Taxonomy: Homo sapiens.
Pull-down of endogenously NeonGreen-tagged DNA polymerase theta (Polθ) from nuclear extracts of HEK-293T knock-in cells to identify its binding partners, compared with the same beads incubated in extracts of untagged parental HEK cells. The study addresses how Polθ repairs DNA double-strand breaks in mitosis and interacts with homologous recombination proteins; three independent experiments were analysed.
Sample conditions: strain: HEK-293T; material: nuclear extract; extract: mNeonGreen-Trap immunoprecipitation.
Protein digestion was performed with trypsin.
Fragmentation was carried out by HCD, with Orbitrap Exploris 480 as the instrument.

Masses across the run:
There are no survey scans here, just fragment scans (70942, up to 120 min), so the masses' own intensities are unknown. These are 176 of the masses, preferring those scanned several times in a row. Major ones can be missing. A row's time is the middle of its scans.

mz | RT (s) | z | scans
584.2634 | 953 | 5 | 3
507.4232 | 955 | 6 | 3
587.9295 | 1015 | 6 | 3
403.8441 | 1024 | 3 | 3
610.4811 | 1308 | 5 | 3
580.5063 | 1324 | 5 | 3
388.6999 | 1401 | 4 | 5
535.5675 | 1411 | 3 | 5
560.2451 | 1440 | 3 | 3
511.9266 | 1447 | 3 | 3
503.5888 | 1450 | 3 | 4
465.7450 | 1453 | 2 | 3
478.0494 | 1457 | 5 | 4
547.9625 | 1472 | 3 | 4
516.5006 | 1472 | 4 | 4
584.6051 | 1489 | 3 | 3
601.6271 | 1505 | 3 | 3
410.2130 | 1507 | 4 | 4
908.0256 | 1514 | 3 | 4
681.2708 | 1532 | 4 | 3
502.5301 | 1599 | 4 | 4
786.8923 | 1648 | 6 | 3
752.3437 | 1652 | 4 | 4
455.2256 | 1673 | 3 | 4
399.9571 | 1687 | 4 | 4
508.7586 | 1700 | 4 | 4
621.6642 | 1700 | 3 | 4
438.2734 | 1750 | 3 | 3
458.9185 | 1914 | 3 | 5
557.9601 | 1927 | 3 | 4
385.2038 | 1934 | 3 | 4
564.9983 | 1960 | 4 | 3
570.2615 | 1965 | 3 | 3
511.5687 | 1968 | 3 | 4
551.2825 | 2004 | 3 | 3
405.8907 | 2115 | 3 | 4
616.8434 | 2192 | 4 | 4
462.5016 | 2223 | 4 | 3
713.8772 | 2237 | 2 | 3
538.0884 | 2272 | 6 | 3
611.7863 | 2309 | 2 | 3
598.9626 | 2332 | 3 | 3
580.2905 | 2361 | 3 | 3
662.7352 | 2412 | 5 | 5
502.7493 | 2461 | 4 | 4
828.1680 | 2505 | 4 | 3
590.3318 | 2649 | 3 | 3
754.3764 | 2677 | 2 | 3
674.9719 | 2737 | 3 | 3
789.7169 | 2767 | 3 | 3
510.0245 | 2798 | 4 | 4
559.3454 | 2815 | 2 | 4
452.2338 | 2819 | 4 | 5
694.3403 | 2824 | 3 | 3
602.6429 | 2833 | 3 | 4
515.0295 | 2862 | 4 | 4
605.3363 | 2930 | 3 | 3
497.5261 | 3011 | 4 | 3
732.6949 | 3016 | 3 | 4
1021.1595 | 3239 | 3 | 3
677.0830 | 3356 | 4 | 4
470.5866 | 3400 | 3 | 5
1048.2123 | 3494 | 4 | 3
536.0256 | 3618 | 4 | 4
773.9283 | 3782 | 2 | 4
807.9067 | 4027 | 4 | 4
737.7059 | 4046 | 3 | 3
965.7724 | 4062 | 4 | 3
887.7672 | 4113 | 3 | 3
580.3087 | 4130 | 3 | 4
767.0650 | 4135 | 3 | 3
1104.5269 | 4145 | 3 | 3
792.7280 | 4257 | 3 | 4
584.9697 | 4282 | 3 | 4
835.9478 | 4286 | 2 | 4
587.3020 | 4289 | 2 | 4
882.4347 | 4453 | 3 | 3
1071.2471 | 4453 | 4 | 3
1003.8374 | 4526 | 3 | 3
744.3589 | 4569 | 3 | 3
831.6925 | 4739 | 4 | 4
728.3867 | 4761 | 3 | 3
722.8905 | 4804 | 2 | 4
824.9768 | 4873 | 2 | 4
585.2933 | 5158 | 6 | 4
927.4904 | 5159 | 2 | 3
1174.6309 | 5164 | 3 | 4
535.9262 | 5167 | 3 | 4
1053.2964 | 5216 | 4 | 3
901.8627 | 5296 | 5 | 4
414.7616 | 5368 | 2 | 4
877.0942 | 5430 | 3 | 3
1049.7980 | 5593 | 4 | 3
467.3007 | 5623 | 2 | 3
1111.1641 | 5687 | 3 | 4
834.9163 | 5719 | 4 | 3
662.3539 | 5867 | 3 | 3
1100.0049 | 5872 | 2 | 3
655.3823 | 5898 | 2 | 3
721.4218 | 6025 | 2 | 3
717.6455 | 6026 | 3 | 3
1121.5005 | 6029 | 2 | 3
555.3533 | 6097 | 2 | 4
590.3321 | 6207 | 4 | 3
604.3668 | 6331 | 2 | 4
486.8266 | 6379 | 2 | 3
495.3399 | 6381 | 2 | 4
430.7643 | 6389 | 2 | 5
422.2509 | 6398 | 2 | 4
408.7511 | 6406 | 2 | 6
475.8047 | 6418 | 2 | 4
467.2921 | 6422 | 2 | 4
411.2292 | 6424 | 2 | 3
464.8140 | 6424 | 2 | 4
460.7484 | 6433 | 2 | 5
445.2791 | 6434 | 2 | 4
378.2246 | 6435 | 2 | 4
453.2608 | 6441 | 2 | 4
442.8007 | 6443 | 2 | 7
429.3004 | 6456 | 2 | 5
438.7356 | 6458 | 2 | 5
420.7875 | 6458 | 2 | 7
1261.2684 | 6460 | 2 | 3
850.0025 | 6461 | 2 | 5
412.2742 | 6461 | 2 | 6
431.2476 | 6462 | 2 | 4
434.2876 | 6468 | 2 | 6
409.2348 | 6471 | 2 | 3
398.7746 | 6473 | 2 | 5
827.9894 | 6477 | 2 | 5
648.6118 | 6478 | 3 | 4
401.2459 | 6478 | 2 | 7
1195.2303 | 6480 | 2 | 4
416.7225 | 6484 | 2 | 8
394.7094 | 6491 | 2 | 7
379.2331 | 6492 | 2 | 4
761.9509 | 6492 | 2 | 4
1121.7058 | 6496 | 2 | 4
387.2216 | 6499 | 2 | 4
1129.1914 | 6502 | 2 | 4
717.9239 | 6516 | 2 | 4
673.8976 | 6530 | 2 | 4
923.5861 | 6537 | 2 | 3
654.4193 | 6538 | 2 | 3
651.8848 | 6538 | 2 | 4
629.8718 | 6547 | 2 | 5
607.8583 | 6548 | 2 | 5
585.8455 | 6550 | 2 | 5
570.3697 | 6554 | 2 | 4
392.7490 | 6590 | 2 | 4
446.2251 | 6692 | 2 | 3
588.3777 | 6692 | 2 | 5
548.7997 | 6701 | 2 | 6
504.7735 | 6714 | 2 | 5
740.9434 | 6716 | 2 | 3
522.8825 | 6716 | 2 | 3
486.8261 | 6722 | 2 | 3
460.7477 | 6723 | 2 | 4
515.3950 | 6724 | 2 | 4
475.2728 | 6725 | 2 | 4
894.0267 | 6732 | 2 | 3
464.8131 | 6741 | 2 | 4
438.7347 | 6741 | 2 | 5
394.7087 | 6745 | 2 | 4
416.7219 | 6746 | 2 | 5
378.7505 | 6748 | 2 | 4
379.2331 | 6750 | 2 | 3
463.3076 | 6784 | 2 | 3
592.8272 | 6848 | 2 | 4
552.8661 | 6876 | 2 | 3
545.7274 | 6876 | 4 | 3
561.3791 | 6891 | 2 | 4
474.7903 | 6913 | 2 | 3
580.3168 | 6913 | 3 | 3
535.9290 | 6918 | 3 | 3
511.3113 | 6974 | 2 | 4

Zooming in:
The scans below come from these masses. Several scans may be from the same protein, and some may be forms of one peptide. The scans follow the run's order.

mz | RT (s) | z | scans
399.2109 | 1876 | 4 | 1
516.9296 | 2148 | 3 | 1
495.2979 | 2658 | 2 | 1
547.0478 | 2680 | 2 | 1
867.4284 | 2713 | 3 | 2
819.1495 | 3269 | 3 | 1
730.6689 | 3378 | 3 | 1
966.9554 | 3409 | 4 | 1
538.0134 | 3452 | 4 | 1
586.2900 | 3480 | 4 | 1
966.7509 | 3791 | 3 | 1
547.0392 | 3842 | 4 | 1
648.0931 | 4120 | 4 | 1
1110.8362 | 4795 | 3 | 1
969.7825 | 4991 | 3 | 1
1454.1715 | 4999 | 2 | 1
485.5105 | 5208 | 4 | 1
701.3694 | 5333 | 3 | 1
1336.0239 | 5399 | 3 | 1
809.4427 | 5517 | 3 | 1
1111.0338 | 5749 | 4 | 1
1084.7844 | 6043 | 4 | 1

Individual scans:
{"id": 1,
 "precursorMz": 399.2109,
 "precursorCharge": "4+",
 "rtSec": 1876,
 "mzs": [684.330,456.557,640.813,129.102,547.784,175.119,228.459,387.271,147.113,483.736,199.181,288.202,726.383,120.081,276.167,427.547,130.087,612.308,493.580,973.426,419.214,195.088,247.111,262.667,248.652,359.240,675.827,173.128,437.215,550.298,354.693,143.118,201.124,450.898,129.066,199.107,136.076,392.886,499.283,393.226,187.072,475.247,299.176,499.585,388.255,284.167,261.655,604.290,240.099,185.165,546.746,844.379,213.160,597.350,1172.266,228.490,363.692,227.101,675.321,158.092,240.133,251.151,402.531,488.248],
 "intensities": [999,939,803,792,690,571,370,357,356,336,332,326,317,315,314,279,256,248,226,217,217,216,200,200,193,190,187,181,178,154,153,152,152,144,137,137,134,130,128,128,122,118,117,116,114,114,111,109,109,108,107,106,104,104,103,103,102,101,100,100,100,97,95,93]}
Annotation: 684.330 (y11++) | 456.557 (y11+++) | 640.813 (y10++) | 547.784 (y8++) | 175.119 (y1) | 483.736 (y7++) | 199.181 (a2) | 120.081 (immonium F) | 276.167 (y2) | 427.547 (y10+++) | 612.308 (y9++) | 419.214 (y6++) | 173.128 (int. LS-CO) | 201.124 (int. LS) | 187.072 (int. GE) | 675.321 (y11-H2O++) | 158.092 (y1-NH3)
ID: ILSGEKEFERETR (99%)

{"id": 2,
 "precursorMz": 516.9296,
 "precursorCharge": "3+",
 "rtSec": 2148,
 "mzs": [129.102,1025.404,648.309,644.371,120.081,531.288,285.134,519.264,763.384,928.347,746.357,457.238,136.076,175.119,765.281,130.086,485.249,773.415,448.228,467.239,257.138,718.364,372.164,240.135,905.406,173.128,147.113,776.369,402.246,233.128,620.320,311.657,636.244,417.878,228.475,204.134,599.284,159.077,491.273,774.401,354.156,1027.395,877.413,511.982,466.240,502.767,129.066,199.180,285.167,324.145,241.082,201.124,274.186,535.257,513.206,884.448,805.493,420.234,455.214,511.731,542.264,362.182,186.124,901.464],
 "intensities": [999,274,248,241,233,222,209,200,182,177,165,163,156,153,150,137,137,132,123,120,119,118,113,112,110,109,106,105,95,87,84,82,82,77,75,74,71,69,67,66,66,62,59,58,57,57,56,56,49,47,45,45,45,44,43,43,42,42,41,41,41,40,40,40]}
Annotation: 648.309 (b5) | 644.371 (y5) | 531.288 (y4) | 519.264 (b4) | 136.076 (immonium Y) | 175.119 (y1) | 773.415 (y6) | 448.228 (b3) | 257.138 (y4-H2O++) | 905.406 (b7) | 776.369 (b6) | 402.246 (y3) | 491.273 (a4) | 877.413 (a7) | 285.167 (b2) | 274.186 (y2) | 884.448 (y7-NH3) | 420.234 (a3) | 901.464 (y7)
ID: RQYAEQELEQVR (99%)

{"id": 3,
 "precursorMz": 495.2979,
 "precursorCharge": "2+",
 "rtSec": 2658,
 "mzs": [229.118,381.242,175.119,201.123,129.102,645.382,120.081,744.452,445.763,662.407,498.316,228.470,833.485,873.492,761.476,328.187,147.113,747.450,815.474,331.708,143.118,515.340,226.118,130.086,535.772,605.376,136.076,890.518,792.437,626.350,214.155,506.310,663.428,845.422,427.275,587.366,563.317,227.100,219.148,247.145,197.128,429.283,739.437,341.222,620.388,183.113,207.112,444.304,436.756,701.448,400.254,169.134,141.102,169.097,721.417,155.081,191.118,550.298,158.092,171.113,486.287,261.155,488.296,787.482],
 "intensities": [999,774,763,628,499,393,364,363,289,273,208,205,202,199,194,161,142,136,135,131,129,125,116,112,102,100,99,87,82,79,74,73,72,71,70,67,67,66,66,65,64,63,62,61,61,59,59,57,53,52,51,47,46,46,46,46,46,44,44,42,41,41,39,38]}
Annotation: 229.118 (b2) | 381.242 (y6++) | 175.119 (y1) | 201.123 (a2) | 645.382 (y5-NH3) | 120.081 (immonium F) | 744.452 (y6-NH3) | 445.763 (y7++) | 662.407 (y5) | 498.316 (y4-NH3) | 873.492 (y7-NH3) | 761.476 (y6) | 328.187 (b3) | 815.474 (b7) | 331.708 (y5++) | 515.340 (y4) | 890.518 (y7) | 427.275 (y3-NH3) | 219.148 (int. VF-CO) | 247.145 (int. VF) | 444.304 (y3) | 436.756 (y7-H2O++) | 158.092 (y1-NH3) | 486.287 (parent-H2O++) | 488.296 (int. FALR) | 787.482 (a7)
ID: VEVFALRR (99%)

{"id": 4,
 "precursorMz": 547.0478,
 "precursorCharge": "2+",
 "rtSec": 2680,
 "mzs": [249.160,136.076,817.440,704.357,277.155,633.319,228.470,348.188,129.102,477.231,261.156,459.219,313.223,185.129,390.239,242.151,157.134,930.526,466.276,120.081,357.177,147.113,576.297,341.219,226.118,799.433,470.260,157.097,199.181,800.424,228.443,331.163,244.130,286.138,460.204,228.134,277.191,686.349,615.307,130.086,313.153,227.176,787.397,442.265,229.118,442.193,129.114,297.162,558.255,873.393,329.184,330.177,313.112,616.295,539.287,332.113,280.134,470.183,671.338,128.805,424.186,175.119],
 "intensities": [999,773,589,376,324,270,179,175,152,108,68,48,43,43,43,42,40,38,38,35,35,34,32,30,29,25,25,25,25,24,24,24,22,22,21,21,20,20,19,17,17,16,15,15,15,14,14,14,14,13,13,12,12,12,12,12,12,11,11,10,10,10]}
Annotation: no assignments
ID: unassigned

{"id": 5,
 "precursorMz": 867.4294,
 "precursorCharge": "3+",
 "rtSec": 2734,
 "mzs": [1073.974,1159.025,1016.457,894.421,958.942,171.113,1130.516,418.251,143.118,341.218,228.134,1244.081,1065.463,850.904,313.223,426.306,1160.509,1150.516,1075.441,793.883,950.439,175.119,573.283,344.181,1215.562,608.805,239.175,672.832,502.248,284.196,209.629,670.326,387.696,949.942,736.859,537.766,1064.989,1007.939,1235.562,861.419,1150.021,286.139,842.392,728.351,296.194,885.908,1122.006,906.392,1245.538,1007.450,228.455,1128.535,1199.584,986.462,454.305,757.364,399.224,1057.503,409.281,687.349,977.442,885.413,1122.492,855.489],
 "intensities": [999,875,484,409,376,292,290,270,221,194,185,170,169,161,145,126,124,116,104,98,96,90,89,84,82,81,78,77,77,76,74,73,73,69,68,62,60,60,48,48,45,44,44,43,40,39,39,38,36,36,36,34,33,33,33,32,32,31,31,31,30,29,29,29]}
Annotation: no assignments
ID: no reliable match

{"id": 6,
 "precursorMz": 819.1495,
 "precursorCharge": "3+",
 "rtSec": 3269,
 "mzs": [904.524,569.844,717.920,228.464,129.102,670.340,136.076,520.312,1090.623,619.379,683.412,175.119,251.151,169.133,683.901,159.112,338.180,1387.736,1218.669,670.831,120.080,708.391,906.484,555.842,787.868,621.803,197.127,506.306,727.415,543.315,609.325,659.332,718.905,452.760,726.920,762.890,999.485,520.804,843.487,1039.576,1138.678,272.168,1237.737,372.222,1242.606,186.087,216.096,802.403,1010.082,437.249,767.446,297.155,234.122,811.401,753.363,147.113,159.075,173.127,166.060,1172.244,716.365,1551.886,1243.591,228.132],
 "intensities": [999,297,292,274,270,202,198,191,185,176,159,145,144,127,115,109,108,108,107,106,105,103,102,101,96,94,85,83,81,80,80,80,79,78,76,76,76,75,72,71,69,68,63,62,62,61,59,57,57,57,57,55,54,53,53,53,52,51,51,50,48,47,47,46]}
Annotation: 904.524 (y8) | 569.844 (b10++) | 717.920 (b13-H2O++) | 136.076 (immonium Y) | 520.312 (b9++) | 1090.623 (y10) | 619.379 (b11++) | 683.412 (b12++) | 175.119 (y1) | 169.133 (int. PV-CO) | 338.180 (b3) | 1218.669 (y11) | 708.391 (y6) | 197.127 (int. PV) | 727.415 (b13++ M+1) | 609.325 (y5) | 452.760 (y8++) | 726.920 (b13++) | 843.487 (b7) | 1138.678 (b10) | 1237.737 (b11) | 216.096 (int. QS) | 1010.082 (y18++) | 437.249 (b4) | 767.446 (b14-H2O++) | 173.127 (a2) | 1551.886 (b14) | 228.132 (int. VQ)
ID: LSHVHRIPVVVQSVPVVYTAVR (98%)

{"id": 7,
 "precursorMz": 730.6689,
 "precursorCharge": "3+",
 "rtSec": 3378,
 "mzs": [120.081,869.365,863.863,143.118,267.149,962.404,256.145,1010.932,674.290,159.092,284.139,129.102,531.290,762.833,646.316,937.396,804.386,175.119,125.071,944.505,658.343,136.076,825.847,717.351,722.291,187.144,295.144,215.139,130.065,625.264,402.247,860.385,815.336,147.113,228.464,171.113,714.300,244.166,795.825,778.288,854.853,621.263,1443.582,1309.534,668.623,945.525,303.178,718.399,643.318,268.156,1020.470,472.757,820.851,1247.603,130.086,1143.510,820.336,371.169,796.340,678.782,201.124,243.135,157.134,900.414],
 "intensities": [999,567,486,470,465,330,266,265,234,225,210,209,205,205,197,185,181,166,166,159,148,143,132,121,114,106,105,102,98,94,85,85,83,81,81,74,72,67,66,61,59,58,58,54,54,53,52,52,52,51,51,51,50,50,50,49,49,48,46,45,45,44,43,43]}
Annotation: 159.092 (immonium W) | 129.102 (y1-H2O) | 658.343 (y6) | 136.076 (immonium Y) | 147.113 (y1) | 244.166 (y2) | 643.318 (b5) | 130.086 (y1-NH3) | 1143.510 (b10) | 900.414 (b7)
ID: HYQTIQEAGDWCVPSTEPK via the M+1 peak (70%); alternatively other (30%)

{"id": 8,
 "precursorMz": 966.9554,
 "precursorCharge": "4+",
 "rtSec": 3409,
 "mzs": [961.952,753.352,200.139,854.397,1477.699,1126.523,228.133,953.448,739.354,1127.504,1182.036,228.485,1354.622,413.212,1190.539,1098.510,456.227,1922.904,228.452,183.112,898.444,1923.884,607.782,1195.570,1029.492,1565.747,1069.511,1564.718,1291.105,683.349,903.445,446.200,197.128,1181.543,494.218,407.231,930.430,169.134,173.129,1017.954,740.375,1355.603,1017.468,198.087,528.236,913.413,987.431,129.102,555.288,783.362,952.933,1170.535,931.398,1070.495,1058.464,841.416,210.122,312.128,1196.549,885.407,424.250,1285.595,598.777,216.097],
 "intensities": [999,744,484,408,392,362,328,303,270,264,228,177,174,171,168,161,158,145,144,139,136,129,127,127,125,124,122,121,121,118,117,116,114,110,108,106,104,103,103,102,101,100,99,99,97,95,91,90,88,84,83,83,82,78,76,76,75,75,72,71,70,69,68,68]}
Annotation: 961.952 (y18++) | 753.352 (y6) | 200.139 (a2) | 854.397 (y7) | 1477.699 (y13) | 1126.523 (y22++) | 228.133 (b2) | 953.448 (y18-NH3++) | 739.354 (y13++) | 1182.036 (y23-NH3++) | 1354.622 (y27++) | 413.212 (y3) | 1190.539 (y23++) | 456.227 (int. PVMQ) | 1922.904 (y18) | 898.444 (b9) | 1195.570 (y10) | 1029.492 (b10) | 1069.511 (y20++) | 1564.718 (y14) | 683.349 (b6) | 446.200 (int. PGGFS) | 197.128 (int. VP) | 1181.543 (y23-H2O++) | 407.231 (b4-NH3) | 169.134 (int. VP-CO) | 740.375 (b7) | 1355.603 (b14-NH3) | 1017.468 (y19-NH3++) | 198.087 (int. SQ-H2O) | 528.236 (y4) | 913.413 (y17++) | 129.102 (y1-H2O) | 555.288 (b5) | 952.933 (y18-H2O++) | 841.416 (b8) | 210.122 (b2-H2O) | 1196.549 (b12-H2O) | 424.250 (b4) | 1285.595 (b13) | 216.097 (int. SQ)
ID: QVPVMQGTGMQGASIQGGSQPGGFSPGQNQVTPQDHEK (99%)

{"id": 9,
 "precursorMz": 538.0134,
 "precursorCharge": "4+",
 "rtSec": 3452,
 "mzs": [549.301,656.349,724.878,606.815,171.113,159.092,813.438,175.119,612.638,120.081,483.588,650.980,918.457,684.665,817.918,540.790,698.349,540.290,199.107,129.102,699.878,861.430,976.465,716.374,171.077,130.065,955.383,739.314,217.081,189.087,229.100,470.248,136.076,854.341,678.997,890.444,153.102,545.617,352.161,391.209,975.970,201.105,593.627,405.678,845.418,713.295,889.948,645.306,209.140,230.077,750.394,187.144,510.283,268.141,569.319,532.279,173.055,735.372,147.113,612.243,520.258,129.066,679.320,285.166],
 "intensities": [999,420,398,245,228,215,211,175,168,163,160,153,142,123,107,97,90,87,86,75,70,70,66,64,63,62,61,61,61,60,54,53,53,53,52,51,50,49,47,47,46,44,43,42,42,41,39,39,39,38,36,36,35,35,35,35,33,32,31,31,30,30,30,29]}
Annotation: 549.301 (y9++) | 656.349 (y11++) | 724.878 (y12++) | 606.815 (y10++) | 171.113 (a2) | 159.092 (immonium W) | 813.438 (y7) | 175.119 (y1) | 612.638 (y16+++) | 120.081 (immonium F) | 483.588 (y12+++) | 650.980 (y17+++) | 918.457 (y16++) | 684.665 (y18+++) | 817.918 (y13++) | 540.790 (y9-NH3++) | 540.290 (y9-H2O++) | 199.107 (b2) | 861.430 (y14++) | 976.465 (y17++ M+1) | 217.081 (int. TD) | 189.087 (int. TD-CO) | 470.248 (y4) | 890.444 (y15++ M+1) | 545.617 (y13+++) | 352.161 (int. HVD) | 975.970 (y17++) | 593.627 (y15+++) | 889.948 (y15++) | 230.077 (int. DGG) | 569.319 (y5) | 173.055 (int. DG) | 285.166 (int. QR)
ID: PTDGGSWHVDQRPFVGHTR (99%)

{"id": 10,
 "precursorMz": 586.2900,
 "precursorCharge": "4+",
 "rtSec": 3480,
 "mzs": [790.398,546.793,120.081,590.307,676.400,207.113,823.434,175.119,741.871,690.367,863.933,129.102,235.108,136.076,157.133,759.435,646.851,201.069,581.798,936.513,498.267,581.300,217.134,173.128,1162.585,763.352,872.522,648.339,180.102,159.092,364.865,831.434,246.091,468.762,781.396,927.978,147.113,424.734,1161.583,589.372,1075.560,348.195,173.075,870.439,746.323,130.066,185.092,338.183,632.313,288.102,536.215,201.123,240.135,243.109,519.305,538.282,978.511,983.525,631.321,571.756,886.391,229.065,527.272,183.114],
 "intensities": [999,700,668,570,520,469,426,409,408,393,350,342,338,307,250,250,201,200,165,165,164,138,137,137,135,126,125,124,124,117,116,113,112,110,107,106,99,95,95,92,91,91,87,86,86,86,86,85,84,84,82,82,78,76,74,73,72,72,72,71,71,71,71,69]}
Annotation: 790.398 (y14++) | 546.793 (y9++) | 120.081 (immonium F) | 590.307 (y10++) | 207.113 (int. FS-CO) | 175.119 (y1) | 741.871 (y13++) | 690.367 (y12++) | 863.933 (y15++) | 235.108 (int. FS) | 646.851 (y11++) | 201.069 (int. PC) | 581.798 (y10-H2O++ M+1) | 498.267 (y8++) | 581.300 (y10-H2O++) | 173.128 (int. SI-CO) | 1162.585 (y10-NH3) | 763.352 (b6) | 648.339 (y5) | 364.865 (y9+++) | 831.434 (y7-NH3) | 246.091 (b2) | 781.396 (y14-H2O++) | 927.978 (y16++) | 424.734 (y7++) | 1075.560 (y9-NH3) | 173.075 (int. PC-CO) | 746.323 (b6-NH3) | 185.092 (int. SP) | 288.102 (int. PCS) | 201.123 (int. SI) | 243.109 (int. NQ) | 538.282 (y9-NH3++) | 631.321 (y5-NH3) | 229.065 (b2-NH3) | 527.272 (y14+++) | 183.114 (int. SI-H2O)
ID: MNNQKFPCSISPFSIESTRR (99%)

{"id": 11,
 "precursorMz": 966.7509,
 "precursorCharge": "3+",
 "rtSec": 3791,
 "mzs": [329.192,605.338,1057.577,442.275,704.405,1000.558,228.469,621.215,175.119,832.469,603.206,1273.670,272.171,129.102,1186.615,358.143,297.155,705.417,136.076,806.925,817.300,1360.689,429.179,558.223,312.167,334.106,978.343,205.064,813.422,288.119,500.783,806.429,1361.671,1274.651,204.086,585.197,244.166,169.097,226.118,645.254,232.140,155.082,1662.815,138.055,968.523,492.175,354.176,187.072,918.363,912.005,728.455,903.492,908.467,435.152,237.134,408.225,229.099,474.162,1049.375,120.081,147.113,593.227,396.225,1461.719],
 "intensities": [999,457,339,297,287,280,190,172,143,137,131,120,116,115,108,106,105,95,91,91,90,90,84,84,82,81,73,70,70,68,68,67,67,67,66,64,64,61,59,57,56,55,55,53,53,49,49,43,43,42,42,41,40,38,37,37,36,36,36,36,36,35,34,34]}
Annotation: 329.192 (y3) | 605.338 (y5) | 1057.577 (y10) | 442.275 (y4) | 704.405 (y6) | 1000.558 (y9) | 621.215 (b6) | 175.119 (y1) | 832.469 (y7) | 603.206 (b6-H2O) | 1273.670 (y12) | 1186.615 (y11) | 358.143 (int. EPM) | 297.155 (int. PAQ) | 136.076 (immonium Y) | 1360.689 (y13) | 429.179 (int. PMEA) | 558.223 (int. PMEAE) | 312.167 (y3-NH3) | 334.106 (b3) | 978.343 (b9) | 205.064 (b2) | 288.119 (int. ETG) | 500.783 (y9++) | 169.097 (int. PA) | 226.118 (int. GPA) | 645.254 (int. PMEAES) | 232.140 (y2) | 155.082 (int. GP) | 492.175 (b5) | 354.176 (int. GPAQ) | 187.072 (int. GE) | 903.492 (y8) | 435.152 (b4) | 408.225 (y7-NH3++) | 229.099 (int. PM) | 474.162 (b5-H2O) | 1049.375 (b10) | 396.225 (int. PAQV) | 1461.719 (y14)
ID: TCETGEPMEAESGDTSSEGPAQVYLPGR (99%)

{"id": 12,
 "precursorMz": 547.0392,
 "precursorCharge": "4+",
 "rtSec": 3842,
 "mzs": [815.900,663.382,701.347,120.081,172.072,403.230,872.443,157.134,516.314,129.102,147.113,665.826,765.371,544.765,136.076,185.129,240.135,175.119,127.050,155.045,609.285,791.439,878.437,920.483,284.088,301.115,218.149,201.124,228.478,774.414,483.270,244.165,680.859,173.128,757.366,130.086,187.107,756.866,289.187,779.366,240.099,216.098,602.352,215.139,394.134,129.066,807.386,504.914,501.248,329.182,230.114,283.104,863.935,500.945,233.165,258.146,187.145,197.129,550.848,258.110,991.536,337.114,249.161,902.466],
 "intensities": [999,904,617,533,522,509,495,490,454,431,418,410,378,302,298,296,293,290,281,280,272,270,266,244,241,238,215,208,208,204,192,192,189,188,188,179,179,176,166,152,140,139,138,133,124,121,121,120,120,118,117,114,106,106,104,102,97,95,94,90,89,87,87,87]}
Annotation: 815.900 (y14++) | 701.347 (y12++) | 120.081 (immonium F) | 872.443 (y15++) | 157.134 (a2) | 665.826 (y11++) | 765.371 (y13++) | 544.765 (y9++) | 185.129 (b2) | 240.135 (int. GSL-H2O) | 175.119 (y1) | 609.285 (y10++) | 757.366 (y13-NH3++ M+1) | 756.866 (y13-NH3++) | 240.099 (int. AEG-H2O) | 216.098 (int. AGS) | 807.386 (y14-NH3++) | 501.248 (y8++) | 329.182 (b4) | 863.935 (y15-NH3++) | 258.146 (int. GSL) | 258.110 (int. AEG)
ID: LAGSLLTQALESHAEGFRER (99%)

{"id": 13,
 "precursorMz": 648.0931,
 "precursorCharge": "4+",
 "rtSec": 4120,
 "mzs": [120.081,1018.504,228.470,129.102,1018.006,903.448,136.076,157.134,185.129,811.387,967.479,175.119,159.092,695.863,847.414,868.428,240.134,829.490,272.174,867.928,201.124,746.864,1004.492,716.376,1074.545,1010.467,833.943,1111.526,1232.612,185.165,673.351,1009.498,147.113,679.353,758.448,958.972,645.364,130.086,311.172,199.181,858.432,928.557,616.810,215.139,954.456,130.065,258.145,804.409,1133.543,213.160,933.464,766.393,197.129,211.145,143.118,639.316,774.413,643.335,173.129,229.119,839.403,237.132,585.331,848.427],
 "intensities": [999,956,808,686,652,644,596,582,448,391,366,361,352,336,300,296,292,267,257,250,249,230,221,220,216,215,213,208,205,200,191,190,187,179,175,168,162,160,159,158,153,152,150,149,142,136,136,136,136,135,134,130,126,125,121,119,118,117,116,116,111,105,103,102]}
Against scan 12, this peptide measures about 404.22 Da heavier. Shared peaks include scan 12's b2. Shifted by that mass, divided by the ion's charge: that scan's y9++ to 746.864 (y12++ here), y10++ to 811.387 (y13++ here), y11++ to 867.928 (y14++ here), y12++ to 903.448 (y15++ here), y13++ to 967.479 (y16++ here).
Annotation: 120.081 (immonium F) | 1018.504 (y17++ M+1) | 129.102 (y1-H2O) | 1018.006 (y17++) | 903.448 (y15++) | 157.134 (a2) | 185.129 (b2) | 811.387 (y13++) | 967.479 (y16++) | 868.428 (y14++ M+1) | 867.928 (y14++) | 746.864 (y12++) | 1074.545 (y18++) | 1009.498 (y17-NH3++) | 147.113 (y1) | 958.972 (y16-NH3++) | 130.086 (y1-NH3) | 311.172 (b4-H2O) | 258.145 (y2-H2O)
ID: LAGSLLTQALESHAEGFRERFEK (90%)

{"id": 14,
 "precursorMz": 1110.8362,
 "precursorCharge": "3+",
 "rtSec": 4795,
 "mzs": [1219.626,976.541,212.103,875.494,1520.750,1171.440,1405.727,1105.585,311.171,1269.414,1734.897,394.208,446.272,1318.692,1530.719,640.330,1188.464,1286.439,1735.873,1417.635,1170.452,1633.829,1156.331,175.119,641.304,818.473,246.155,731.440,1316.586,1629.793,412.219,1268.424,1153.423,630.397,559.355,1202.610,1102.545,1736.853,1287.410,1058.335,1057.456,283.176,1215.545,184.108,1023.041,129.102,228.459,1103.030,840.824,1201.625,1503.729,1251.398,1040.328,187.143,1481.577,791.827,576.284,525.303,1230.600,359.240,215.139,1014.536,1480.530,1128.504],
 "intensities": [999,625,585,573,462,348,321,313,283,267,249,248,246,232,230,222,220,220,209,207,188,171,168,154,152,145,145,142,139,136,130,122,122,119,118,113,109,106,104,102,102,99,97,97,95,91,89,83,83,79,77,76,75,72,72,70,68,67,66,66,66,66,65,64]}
Annotation: 1219.626 (y12) | 976.541 (y10) | 212.103 (int. PN) | 875.494 (y9) | 1520.750 (y15) | 1405.727 (y14) | 1105.585 (y11) | 311.171 (int. PNV) | 1269.414 (b11-NH3) | 1734.897 (y17) | 446.272 (y4) | 1318.692 (y13) | 640.330 (int. PNVTLD) | 1188.464 (b11-H3PO4) | 1286.439 (b11) | 1633.829 (y16) | 1156.331 (b10-NH3) | 175.119 (y1) | 818.473 (y8) | 246.155 (y2) | 731.440 (y7) | 412.219 (int. PNVT) | 1268.424 (b11-H2O) | 630.397 (y6) | 559.355 (y5) | 1202.610 (y12-NH3) | 1058.335 (b9) | 184.108 (int. PN-CO) | 840.824 (b15-NH3++) | 1201.625 (y12-H2O) | 1503.729 (y15-NH3) | 1040.328 (b9-H2O) | 187.143 (int. TL-CO) | 525.303 (int. PNVTL) | 359.240 (y3) | 215.139 (int. TL)
ID: QS[Phospho]KSDSDDDDLPNVTLDSVNETGSTALSIAR (35%); alternatively QSKS[Phospho]DSDDDDLPNVTLDSVNETGSTALSIAR (35%); alternatively QSKSDS[Phospho]DDDDLPNVTLDSVNETGSTALSIAR (25%)
The doubt is over which residue is modified.

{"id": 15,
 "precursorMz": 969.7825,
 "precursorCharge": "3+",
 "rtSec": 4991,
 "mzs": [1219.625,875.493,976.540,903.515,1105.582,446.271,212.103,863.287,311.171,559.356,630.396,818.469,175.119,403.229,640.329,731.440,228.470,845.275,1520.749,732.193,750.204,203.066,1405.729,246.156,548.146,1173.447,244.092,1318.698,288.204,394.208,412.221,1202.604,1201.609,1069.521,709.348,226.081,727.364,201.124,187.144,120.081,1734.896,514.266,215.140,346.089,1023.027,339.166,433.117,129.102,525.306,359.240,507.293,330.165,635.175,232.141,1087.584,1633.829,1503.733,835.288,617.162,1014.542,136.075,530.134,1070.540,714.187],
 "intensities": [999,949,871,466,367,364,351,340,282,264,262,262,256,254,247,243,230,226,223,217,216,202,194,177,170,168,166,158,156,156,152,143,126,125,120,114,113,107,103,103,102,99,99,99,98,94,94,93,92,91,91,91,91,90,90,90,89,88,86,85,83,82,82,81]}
Annotation: 1219.625 (y12) | 875.493 (y9) | 976.540 (y10) | 1105.582 (y11) | 446.271 (y4) | 212.103 (int. PN) | 863.287 (b8) | 311.171 (int. PNV) | 559.356 (y5) | 630.396 (y6) | 818.469 (y8) | 175.119 (y1) | 640.329 (int. PNVTLD) | 731.440 (y7) | 845.275 (b8-H2O) | 1520.749 (y15) | 732.193 (b7-H2O) | 750.204 (b7) | 203.066 (b2) | 1405.729 (y14) | 246.156 (y2) | 1173.447 (b11) | 244.092 (int. NE) | 1318.698 (y13) | 412.221 (int. PNVT) | 1202.604 (y12-NH3) | 1201.609 (y12-H2O) | 226.081 (int. NE-H2O) | 201.124 (int. VT) | 187.144 (int. TL-CO) | 1734.896 (y17) | 215.140 (int. TL) | 346.089 (int. DDD) | 1023.027 (y20++) | 433.117 (int. DSDD) | 525.306 (int. PNVTL) | 359.240 (y3) | 330.165 (int. TLD) | 635.175 (b6) | 1087.584 (y11-H2O) | 1633.829 (y16) | 1503.733 (y15-NH3) | 835.288 (a8) | 617.162 (b6-H2O)
ID: SDSDDDDLPNVTLDSVNETGSTALSIAR (99%)

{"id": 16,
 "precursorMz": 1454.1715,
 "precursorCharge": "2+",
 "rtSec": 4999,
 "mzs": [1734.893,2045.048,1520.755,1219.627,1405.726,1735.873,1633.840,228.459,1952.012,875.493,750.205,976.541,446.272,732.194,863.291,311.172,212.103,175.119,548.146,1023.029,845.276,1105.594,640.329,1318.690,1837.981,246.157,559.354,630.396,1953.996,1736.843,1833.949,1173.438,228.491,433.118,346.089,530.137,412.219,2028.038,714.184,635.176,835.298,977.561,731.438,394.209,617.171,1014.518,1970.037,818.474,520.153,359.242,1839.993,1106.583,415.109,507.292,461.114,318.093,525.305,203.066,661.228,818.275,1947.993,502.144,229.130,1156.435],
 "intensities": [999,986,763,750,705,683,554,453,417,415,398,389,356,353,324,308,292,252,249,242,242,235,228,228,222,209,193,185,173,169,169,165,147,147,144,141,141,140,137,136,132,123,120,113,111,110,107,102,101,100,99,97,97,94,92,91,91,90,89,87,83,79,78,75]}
The same neutral mass as scan 15, in a different charge state and at about the same time. Recurring here: scan 15's y11, y12, y13, y14, y15, y16, y17 and y20++.
Annotation: 1734.893 (y17) | 2045.048 (y20) | 1520.755 (y15) | 1219.627 (y12) | 1405.726 (y14) | 1633.840 (y16) | 875.493 (y9) | 750.205 (b7) | 976.541 (y10) | 446.272 (y4) | 732.194 (b7-H2O) | 863.291 (b8) | 311.172 (int. PNV) | 212.103 (int. PN) | 175.119 (y1) | 1023.029 (y20++) | 845.276 (b8-H2O) | 1105.594 (y11) | 640.329 (int. PNVTLD) | 1318.690 (y13) | 246.157 (y2) | 559.354 (y5) | 630.396 (y6) | 1833.949 (y18) | 433.118 (int. DSDD) | 346.089 (int. DDD) | 412.219 (int. PNVT) | 2028.038 (y20-NH3) | 635.176 (b6) | 835.298 (a8) | 731.438 (y7) | 617.171 (b6-H2O) | 1014.518 (y20-NH3++) | 818.474 (y8) | 520.153 (b5) | 359.242 (y3) | 461.114 (int. DDDD) | 318.093 (int. DSD) | 525.305 (int. PNVTL) | 203.066 (b2) | 1947.993 (y19) | 502.144 (b5-H2O) | 229.130 (y2-NH3) | 1156.435 (b11-NH3)
ID: SDSDDDDLPNVTLDSVNETGSTALSIAR (99%)

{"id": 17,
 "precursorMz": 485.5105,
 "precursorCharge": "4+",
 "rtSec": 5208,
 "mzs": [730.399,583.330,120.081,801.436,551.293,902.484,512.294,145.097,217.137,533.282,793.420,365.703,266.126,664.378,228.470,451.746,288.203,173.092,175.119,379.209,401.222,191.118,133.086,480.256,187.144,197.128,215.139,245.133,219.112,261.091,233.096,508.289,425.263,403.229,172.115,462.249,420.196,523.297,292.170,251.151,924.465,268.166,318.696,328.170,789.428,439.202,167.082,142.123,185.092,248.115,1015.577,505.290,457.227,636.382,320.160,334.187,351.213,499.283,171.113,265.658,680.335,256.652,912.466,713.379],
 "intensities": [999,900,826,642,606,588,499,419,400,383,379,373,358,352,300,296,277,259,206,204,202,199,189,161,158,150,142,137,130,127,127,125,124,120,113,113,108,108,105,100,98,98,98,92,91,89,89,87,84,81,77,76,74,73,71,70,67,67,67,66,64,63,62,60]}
Annotation: 730.399 (y6) | 583.330 (y5) | 120.081 (immonium F) | 801.436 (y7) | 551.293 (b6) | 902.484 (y8) | 512.294 (y4) | 145.097 (int. TA-CO) | 217.137 (int. ML-CO) | 533.282 (b6-H2O) | 793.420 (b8) | 365.703 (y6++) | 266.126 (b3) | 664.378 (b7) | 451.746 (y8++) | 288.203 (y2) | 173.092 (int. TA) | 175.119 (y1) | 379.209 (b4) | 401.222 (y7++) | 191.118 (int. AF-CO) | 480.256 (b5) | 187.144 (int. LT-CO) | 197.128 (int. LT-H2O) | 215.139 (int. LT) | 245.133 (int. ML) | 219.112 (int. AF) | 261.091 (int. EM) | 233.096 (int. EM-CO) | 508.289 (y9++) | 425.263 (y3) | 462.249 (b5-H2O) | 523.297 (a6) | 292.170 (y5++) | 251.151 (int. HL) | 924.465 (b9) | 248.115 (b3-H2O) | 1015.577 (y9) | 636.382 (a7) | 320.160 (int. TAF) | 351.213 (a4) | 499.283 (y9-H2O++) | 256.652 (y4++) | 713.379 (y6-NH3)
ID: GAHLTALEMLTAFASHIR (99%)

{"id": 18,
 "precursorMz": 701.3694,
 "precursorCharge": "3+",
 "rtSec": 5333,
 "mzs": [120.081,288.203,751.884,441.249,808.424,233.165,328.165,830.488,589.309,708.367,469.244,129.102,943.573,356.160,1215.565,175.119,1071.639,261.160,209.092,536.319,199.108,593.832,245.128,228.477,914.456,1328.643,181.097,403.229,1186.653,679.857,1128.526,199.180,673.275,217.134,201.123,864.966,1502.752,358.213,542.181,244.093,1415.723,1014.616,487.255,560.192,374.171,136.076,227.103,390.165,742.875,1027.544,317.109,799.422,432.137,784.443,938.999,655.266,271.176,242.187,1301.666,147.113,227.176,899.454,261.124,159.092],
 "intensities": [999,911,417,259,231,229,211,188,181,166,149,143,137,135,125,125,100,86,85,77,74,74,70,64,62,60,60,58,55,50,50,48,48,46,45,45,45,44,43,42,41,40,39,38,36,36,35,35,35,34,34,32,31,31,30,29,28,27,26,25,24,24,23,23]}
Annotation: 120.081 (immonium F) | 288.203 (y2) | 751.884 (y14++) | 808.424 (y15++) | 233.165 (int. FL-CO) | 830.488 (y6) | 589.309 (y4) | 708.367 (y13++) | 469.244 (b4-H2O) | 943.573 (y7) | 356.160 (b3-H2O) | 175.119 (y1) | 1071.639 (y9) | 261.160 (int. FL) | 209.092 (b2-H2O) | 536.319 (y9++) | 199.108 (a2) | 593.832 (y10++) | 245.128 (int. PF) | 403.229 (y3) | 1186.653 (y10) | 679.857 (y12++) | 199.180 (int. LL-CO) | 217.134 (int. PF-CO) | 201.123 (int. LS) | 864.966 (y16++) | 1502.752 (y14) | 358.213 (int. PFL) | 244.093 (int. DGA) | 1415.723 (y13) | 1014.616 (y8) | 487.255 (b4) | 374.171 (b3) | 227.103 (b2) | 742.875 (y14-H2O++) | 317.109 (int. SGGD) | 799.422 (y15-H2O++) | 271.176 (y2-NH3) | 242.187 (int. LK) | 227.176 (int. LL) | 159.092 (immonium W)
ID: EPFLLSGGDDGALKIWDLR (99%)

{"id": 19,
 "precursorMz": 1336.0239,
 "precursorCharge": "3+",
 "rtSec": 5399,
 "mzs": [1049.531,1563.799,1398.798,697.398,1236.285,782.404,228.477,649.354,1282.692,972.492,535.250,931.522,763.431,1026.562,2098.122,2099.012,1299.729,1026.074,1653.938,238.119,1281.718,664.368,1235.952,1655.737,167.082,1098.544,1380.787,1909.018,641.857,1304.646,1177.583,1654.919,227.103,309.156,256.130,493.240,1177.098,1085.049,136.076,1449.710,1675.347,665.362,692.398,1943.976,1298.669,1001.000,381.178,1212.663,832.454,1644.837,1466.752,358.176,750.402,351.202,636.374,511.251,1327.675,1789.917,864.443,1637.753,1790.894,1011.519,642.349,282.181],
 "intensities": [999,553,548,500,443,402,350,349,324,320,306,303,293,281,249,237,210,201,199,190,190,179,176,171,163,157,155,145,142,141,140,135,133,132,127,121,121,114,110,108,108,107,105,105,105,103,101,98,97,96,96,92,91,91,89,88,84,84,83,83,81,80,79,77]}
Annotation: 1049.531 (y20++) | 1563.799 (y14) | 1398.798 (b15) | 782.404 (y14++) | 649.354 (y5) | 972.492 (y18++) | 535.250 (int. PGPGPE) | 931.522 (b10) | 763.431 (b8) | 1299.729 (b14) | 1653.938 (b18) | 238.119 (int. PSA-H2O) | 1281.718 (b14-H2O) | 1098.544 (y9) | 1380.787 (b15-H2O) | 1909.018 (b21) | 1304.646 (y26++) | 227.103 (int. PE) | 309.156 (int. PGPG) | 256.130 (int. PSA) | 1177.098 (y23++) | 1085.049 (y21++) | 136.076 (immonium Y) | 1449.710 (y13-NH3) | 692.398 (b7) | 1943.976 (y18) | 1298.669 (y11) | 1001.000 (y19++) | 381.178 (int. PGPE) | 1466.752 (y13) | 750.402 (y6) | 511.251 (int. PSAPSA) | 1789.917 (y16) | 864.443 (y7) | 1011.519 (y8) | 282.181 (int. LAP)
ID: VPPTPSLAPAPLASVPSAPSAPGPGPEPPASLSFNTPEYLK (90%)

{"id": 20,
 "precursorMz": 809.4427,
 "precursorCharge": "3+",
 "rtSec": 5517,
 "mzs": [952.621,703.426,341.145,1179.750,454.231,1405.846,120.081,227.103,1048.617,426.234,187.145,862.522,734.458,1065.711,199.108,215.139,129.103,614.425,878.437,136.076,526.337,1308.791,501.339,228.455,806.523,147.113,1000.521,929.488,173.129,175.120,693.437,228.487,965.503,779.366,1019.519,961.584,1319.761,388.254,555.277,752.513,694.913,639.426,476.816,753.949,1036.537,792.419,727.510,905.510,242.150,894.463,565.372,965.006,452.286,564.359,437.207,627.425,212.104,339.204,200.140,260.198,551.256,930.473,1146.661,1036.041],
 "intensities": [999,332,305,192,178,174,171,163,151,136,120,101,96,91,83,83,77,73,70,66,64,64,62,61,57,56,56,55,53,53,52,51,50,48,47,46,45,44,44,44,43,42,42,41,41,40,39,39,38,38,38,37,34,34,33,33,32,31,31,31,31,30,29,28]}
Annotation: 120.081 (immonium F) | 136.076 (immonium Y) | 1000.521 (y20++) | 929.488 (y18++) | 175.120 (y1) | 965.503 (y19++ M+1) | 1036.537 (y21++ M+1) | 965.006 (y19++) | 1036.041 (y21++)
ID: LGLAAAAAAAAAELYGRAEPPFAPR via the M+1 peak (60%); alternatively YHEKLAVSLYSSSLPPHLSGIK (10%); alternatively other (30%)
Different peptides fit this precursor.

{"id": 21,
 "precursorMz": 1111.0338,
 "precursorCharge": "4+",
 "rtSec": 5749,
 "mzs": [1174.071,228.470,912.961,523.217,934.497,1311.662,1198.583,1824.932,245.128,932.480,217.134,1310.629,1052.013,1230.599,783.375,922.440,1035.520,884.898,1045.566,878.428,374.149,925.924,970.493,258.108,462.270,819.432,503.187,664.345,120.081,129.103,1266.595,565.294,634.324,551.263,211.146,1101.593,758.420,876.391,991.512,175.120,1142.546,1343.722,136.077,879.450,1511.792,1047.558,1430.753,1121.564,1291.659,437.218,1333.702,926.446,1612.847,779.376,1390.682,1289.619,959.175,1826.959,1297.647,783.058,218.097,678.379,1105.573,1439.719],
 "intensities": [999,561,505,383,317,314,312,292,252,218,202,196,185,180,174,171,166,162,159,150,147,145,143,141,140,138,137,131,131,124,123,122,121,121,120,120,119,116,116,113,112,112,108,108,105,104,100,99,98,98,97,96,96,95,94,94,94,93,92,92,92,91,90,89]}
Annotation: 1174.071 (y21++) | 912.961 (y17++) | 523.217 (int. PFYD) | 1311.662 (y12) | 1198.583 (y11) | 1824.932 (y17) | 245.128 (int. PF) | 217.134 (int. PF-CO) | 1052.013 (y19++) | 1230.599 (y22++) | 922.440 (y9) | 1035.520 (y10) | 374.149 (b3) | 925.924 (b17-H2O++) | 970.493 (y18++) | 258.108 (int. QE) | 462.270 (y4) | 819.432 (y8) | 503.187 (b4) | 120.081 (immonium F) | 634.324 (y6) | 211.146 (int. PI) | 175.120 (y1) | 136.077 (immonium Y) | 879.450 (b8-H2O) | 1511.792 (y14) | 1612.847 (y15) | 783.058 (y21+++) | 218.097 (a2)
ID: NMQEPIALHEMDTSN[Deamidated]GVLLPFYDPDTSIIYLCGKGDSSIR (50%); alternatively NMQEPIALHEMDTSNGVLLPFYDPDTSIIYLCGKGDSSIR via the M+1 peak (40%)
Deamidation and a 13C precursor both add about 1 Da.

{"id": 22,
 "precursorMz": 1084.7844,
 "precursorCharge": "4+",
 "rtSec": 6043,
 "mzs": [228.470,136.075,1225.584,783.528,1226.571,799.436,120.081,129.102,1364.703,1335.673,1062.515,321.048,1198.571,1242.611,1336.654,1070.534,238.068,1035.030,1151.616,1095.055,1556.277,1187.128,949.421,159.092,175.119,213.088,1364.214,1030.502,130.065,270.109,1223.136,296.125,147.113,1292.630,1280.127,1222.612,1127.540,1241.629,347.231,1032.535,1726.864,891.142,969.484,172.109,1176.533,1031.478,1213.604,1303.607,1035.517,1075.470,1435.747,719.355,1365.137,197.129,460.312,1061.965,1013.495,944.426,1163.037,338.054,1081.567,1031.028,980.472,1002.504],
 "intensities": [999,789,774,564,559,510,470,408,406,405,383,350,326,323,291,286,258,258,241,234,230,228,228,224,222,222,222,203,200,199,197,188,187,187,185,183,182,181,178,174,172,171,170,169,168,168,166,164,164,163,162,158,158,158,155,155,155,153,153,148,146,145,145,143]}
Annotation: 136.075 (immonium Y) | 1225.584 (b10) | 783.528 (y7) | 120.081 (immonium F) | 129.102 (y1-H2O) | 1335.673 (y24++) | 1062.515 (b9) | 1151.616 (y20++) | 1095.055 (y19++) | 1556.277 (y29++) | 1187.128 (y21++) | 949.421 (b8) | 159.092 (immonium W) | 1364.214 (y25++) | 147.113 (y1) | 347.231 (y3) | 1303.607 (b24++) | 460.312 (y4)
ID: KSDLFQDDLYPDTAGPEAALEAEEWFEGKNADPILISLK (90%)

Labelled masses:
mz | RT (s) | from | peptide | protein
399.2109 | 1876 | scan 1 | ILSGEKEFERETR | BTN2A1
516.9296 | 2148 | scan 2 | RQYAEQELEQVR | STIM2
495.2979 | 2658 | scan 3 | VEVFALRR | GRWD1
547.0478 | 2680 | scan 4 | unassigned | -
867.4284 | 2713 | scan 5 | unassigned | -
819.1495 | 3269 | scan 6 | LSHVHRIPVVVQSVPVVYTAVR | KLF12
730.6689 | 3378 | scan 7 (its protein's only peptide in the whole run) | HYQTIQEAGDWCVPSTEPK via the M+1 peak (uncertain) | PDK2, if the peptide is right (rests on one peptide)
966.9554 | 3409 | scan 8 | QVPVMQGTGMQGASIQGGSQPGGFSPGQNQVTPQDHEK | CSTF2
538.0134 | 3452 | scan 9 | PTDGGSWHVDQRPFVGHTR | GRWD1
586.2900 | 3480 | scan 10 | MNNQKFPCSISPFSIESTRR | KLF12
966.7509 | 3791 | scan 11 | TCETGEPMEAESGDTSSEGPAQVYLPGR | GRWD1
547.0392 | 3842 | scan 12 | LAGSLLTQALESHAEGFRER | MOGS
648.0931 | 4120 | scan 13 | LAGSLLTQALESHAEGFRERFEK | MOGS
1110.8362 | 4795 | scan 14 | QS[Phospho]KSDSDDDDLPNVTLDSVNETGSTALSIAR (site uncertain) | KLF12
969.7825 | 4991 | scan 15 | SDSDDDDLPNVTLDSVNETGSTALSIAR | KLF12
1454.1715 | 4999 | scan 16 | SDSDDDDLPNVTLDSVNETGSTALSIAR | KLF12
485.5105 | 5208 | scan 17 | GAHLTALEMLTAFASHIR | MRPL53
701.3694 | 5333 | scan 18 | EPFLLSGGDDGALKIWDLR | GRWD1
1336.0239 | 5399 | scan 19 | VPPTPSLAPAPLASVPSAPSAPGPGPEPPASLSFNTPEYLK | -
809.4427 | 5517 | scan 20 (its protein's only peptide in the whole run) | LGLAAAAAAAAAELYGRAEPPFAPR via the M+1 peak (uncertain) | ZIC5, if the peptide is right (rests on one peptide)
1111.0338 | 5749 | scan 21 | NMQEPIALHEMDTSN[Deamidated]GVLLPFYDPDTSIIYLCGKGDSSIR (uncertain) | CORO1C
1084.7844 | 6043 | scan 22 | KSDLFQDDLYPDTAGPEAALEAEEWFEGKNADPILISLK | CORO1C

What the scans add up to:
- Scans 3, 9, 11 and 18: 4 peptides of Glutamate-rich WD repeat-containing protein 1 (GRWD1, Q9BQ67). These scans cover residues 10-37, 175-182, 244-262 and 320-338 of its 446 residues.
- Scans 6, 10, 14, 15 and 16: 4 peptides of Krueppel-like factor 12 (KLF12, Q9Y4X4). These scans cover residues 180-201, 235-265 and 283-302 of its 402 residues.
- Scans 12 and 13: 2 peptides of Mannosyl-oligosaccharide glucosidase (MOGS, Q13724). These scans cover residues 352-374 of its 837 residues.
- Scans 21 and 22: 2 peptides of Coronin-1C (CORO1C, Q9ULV4). These scans cover residues 252-291 and 353-391 of its 474 residues.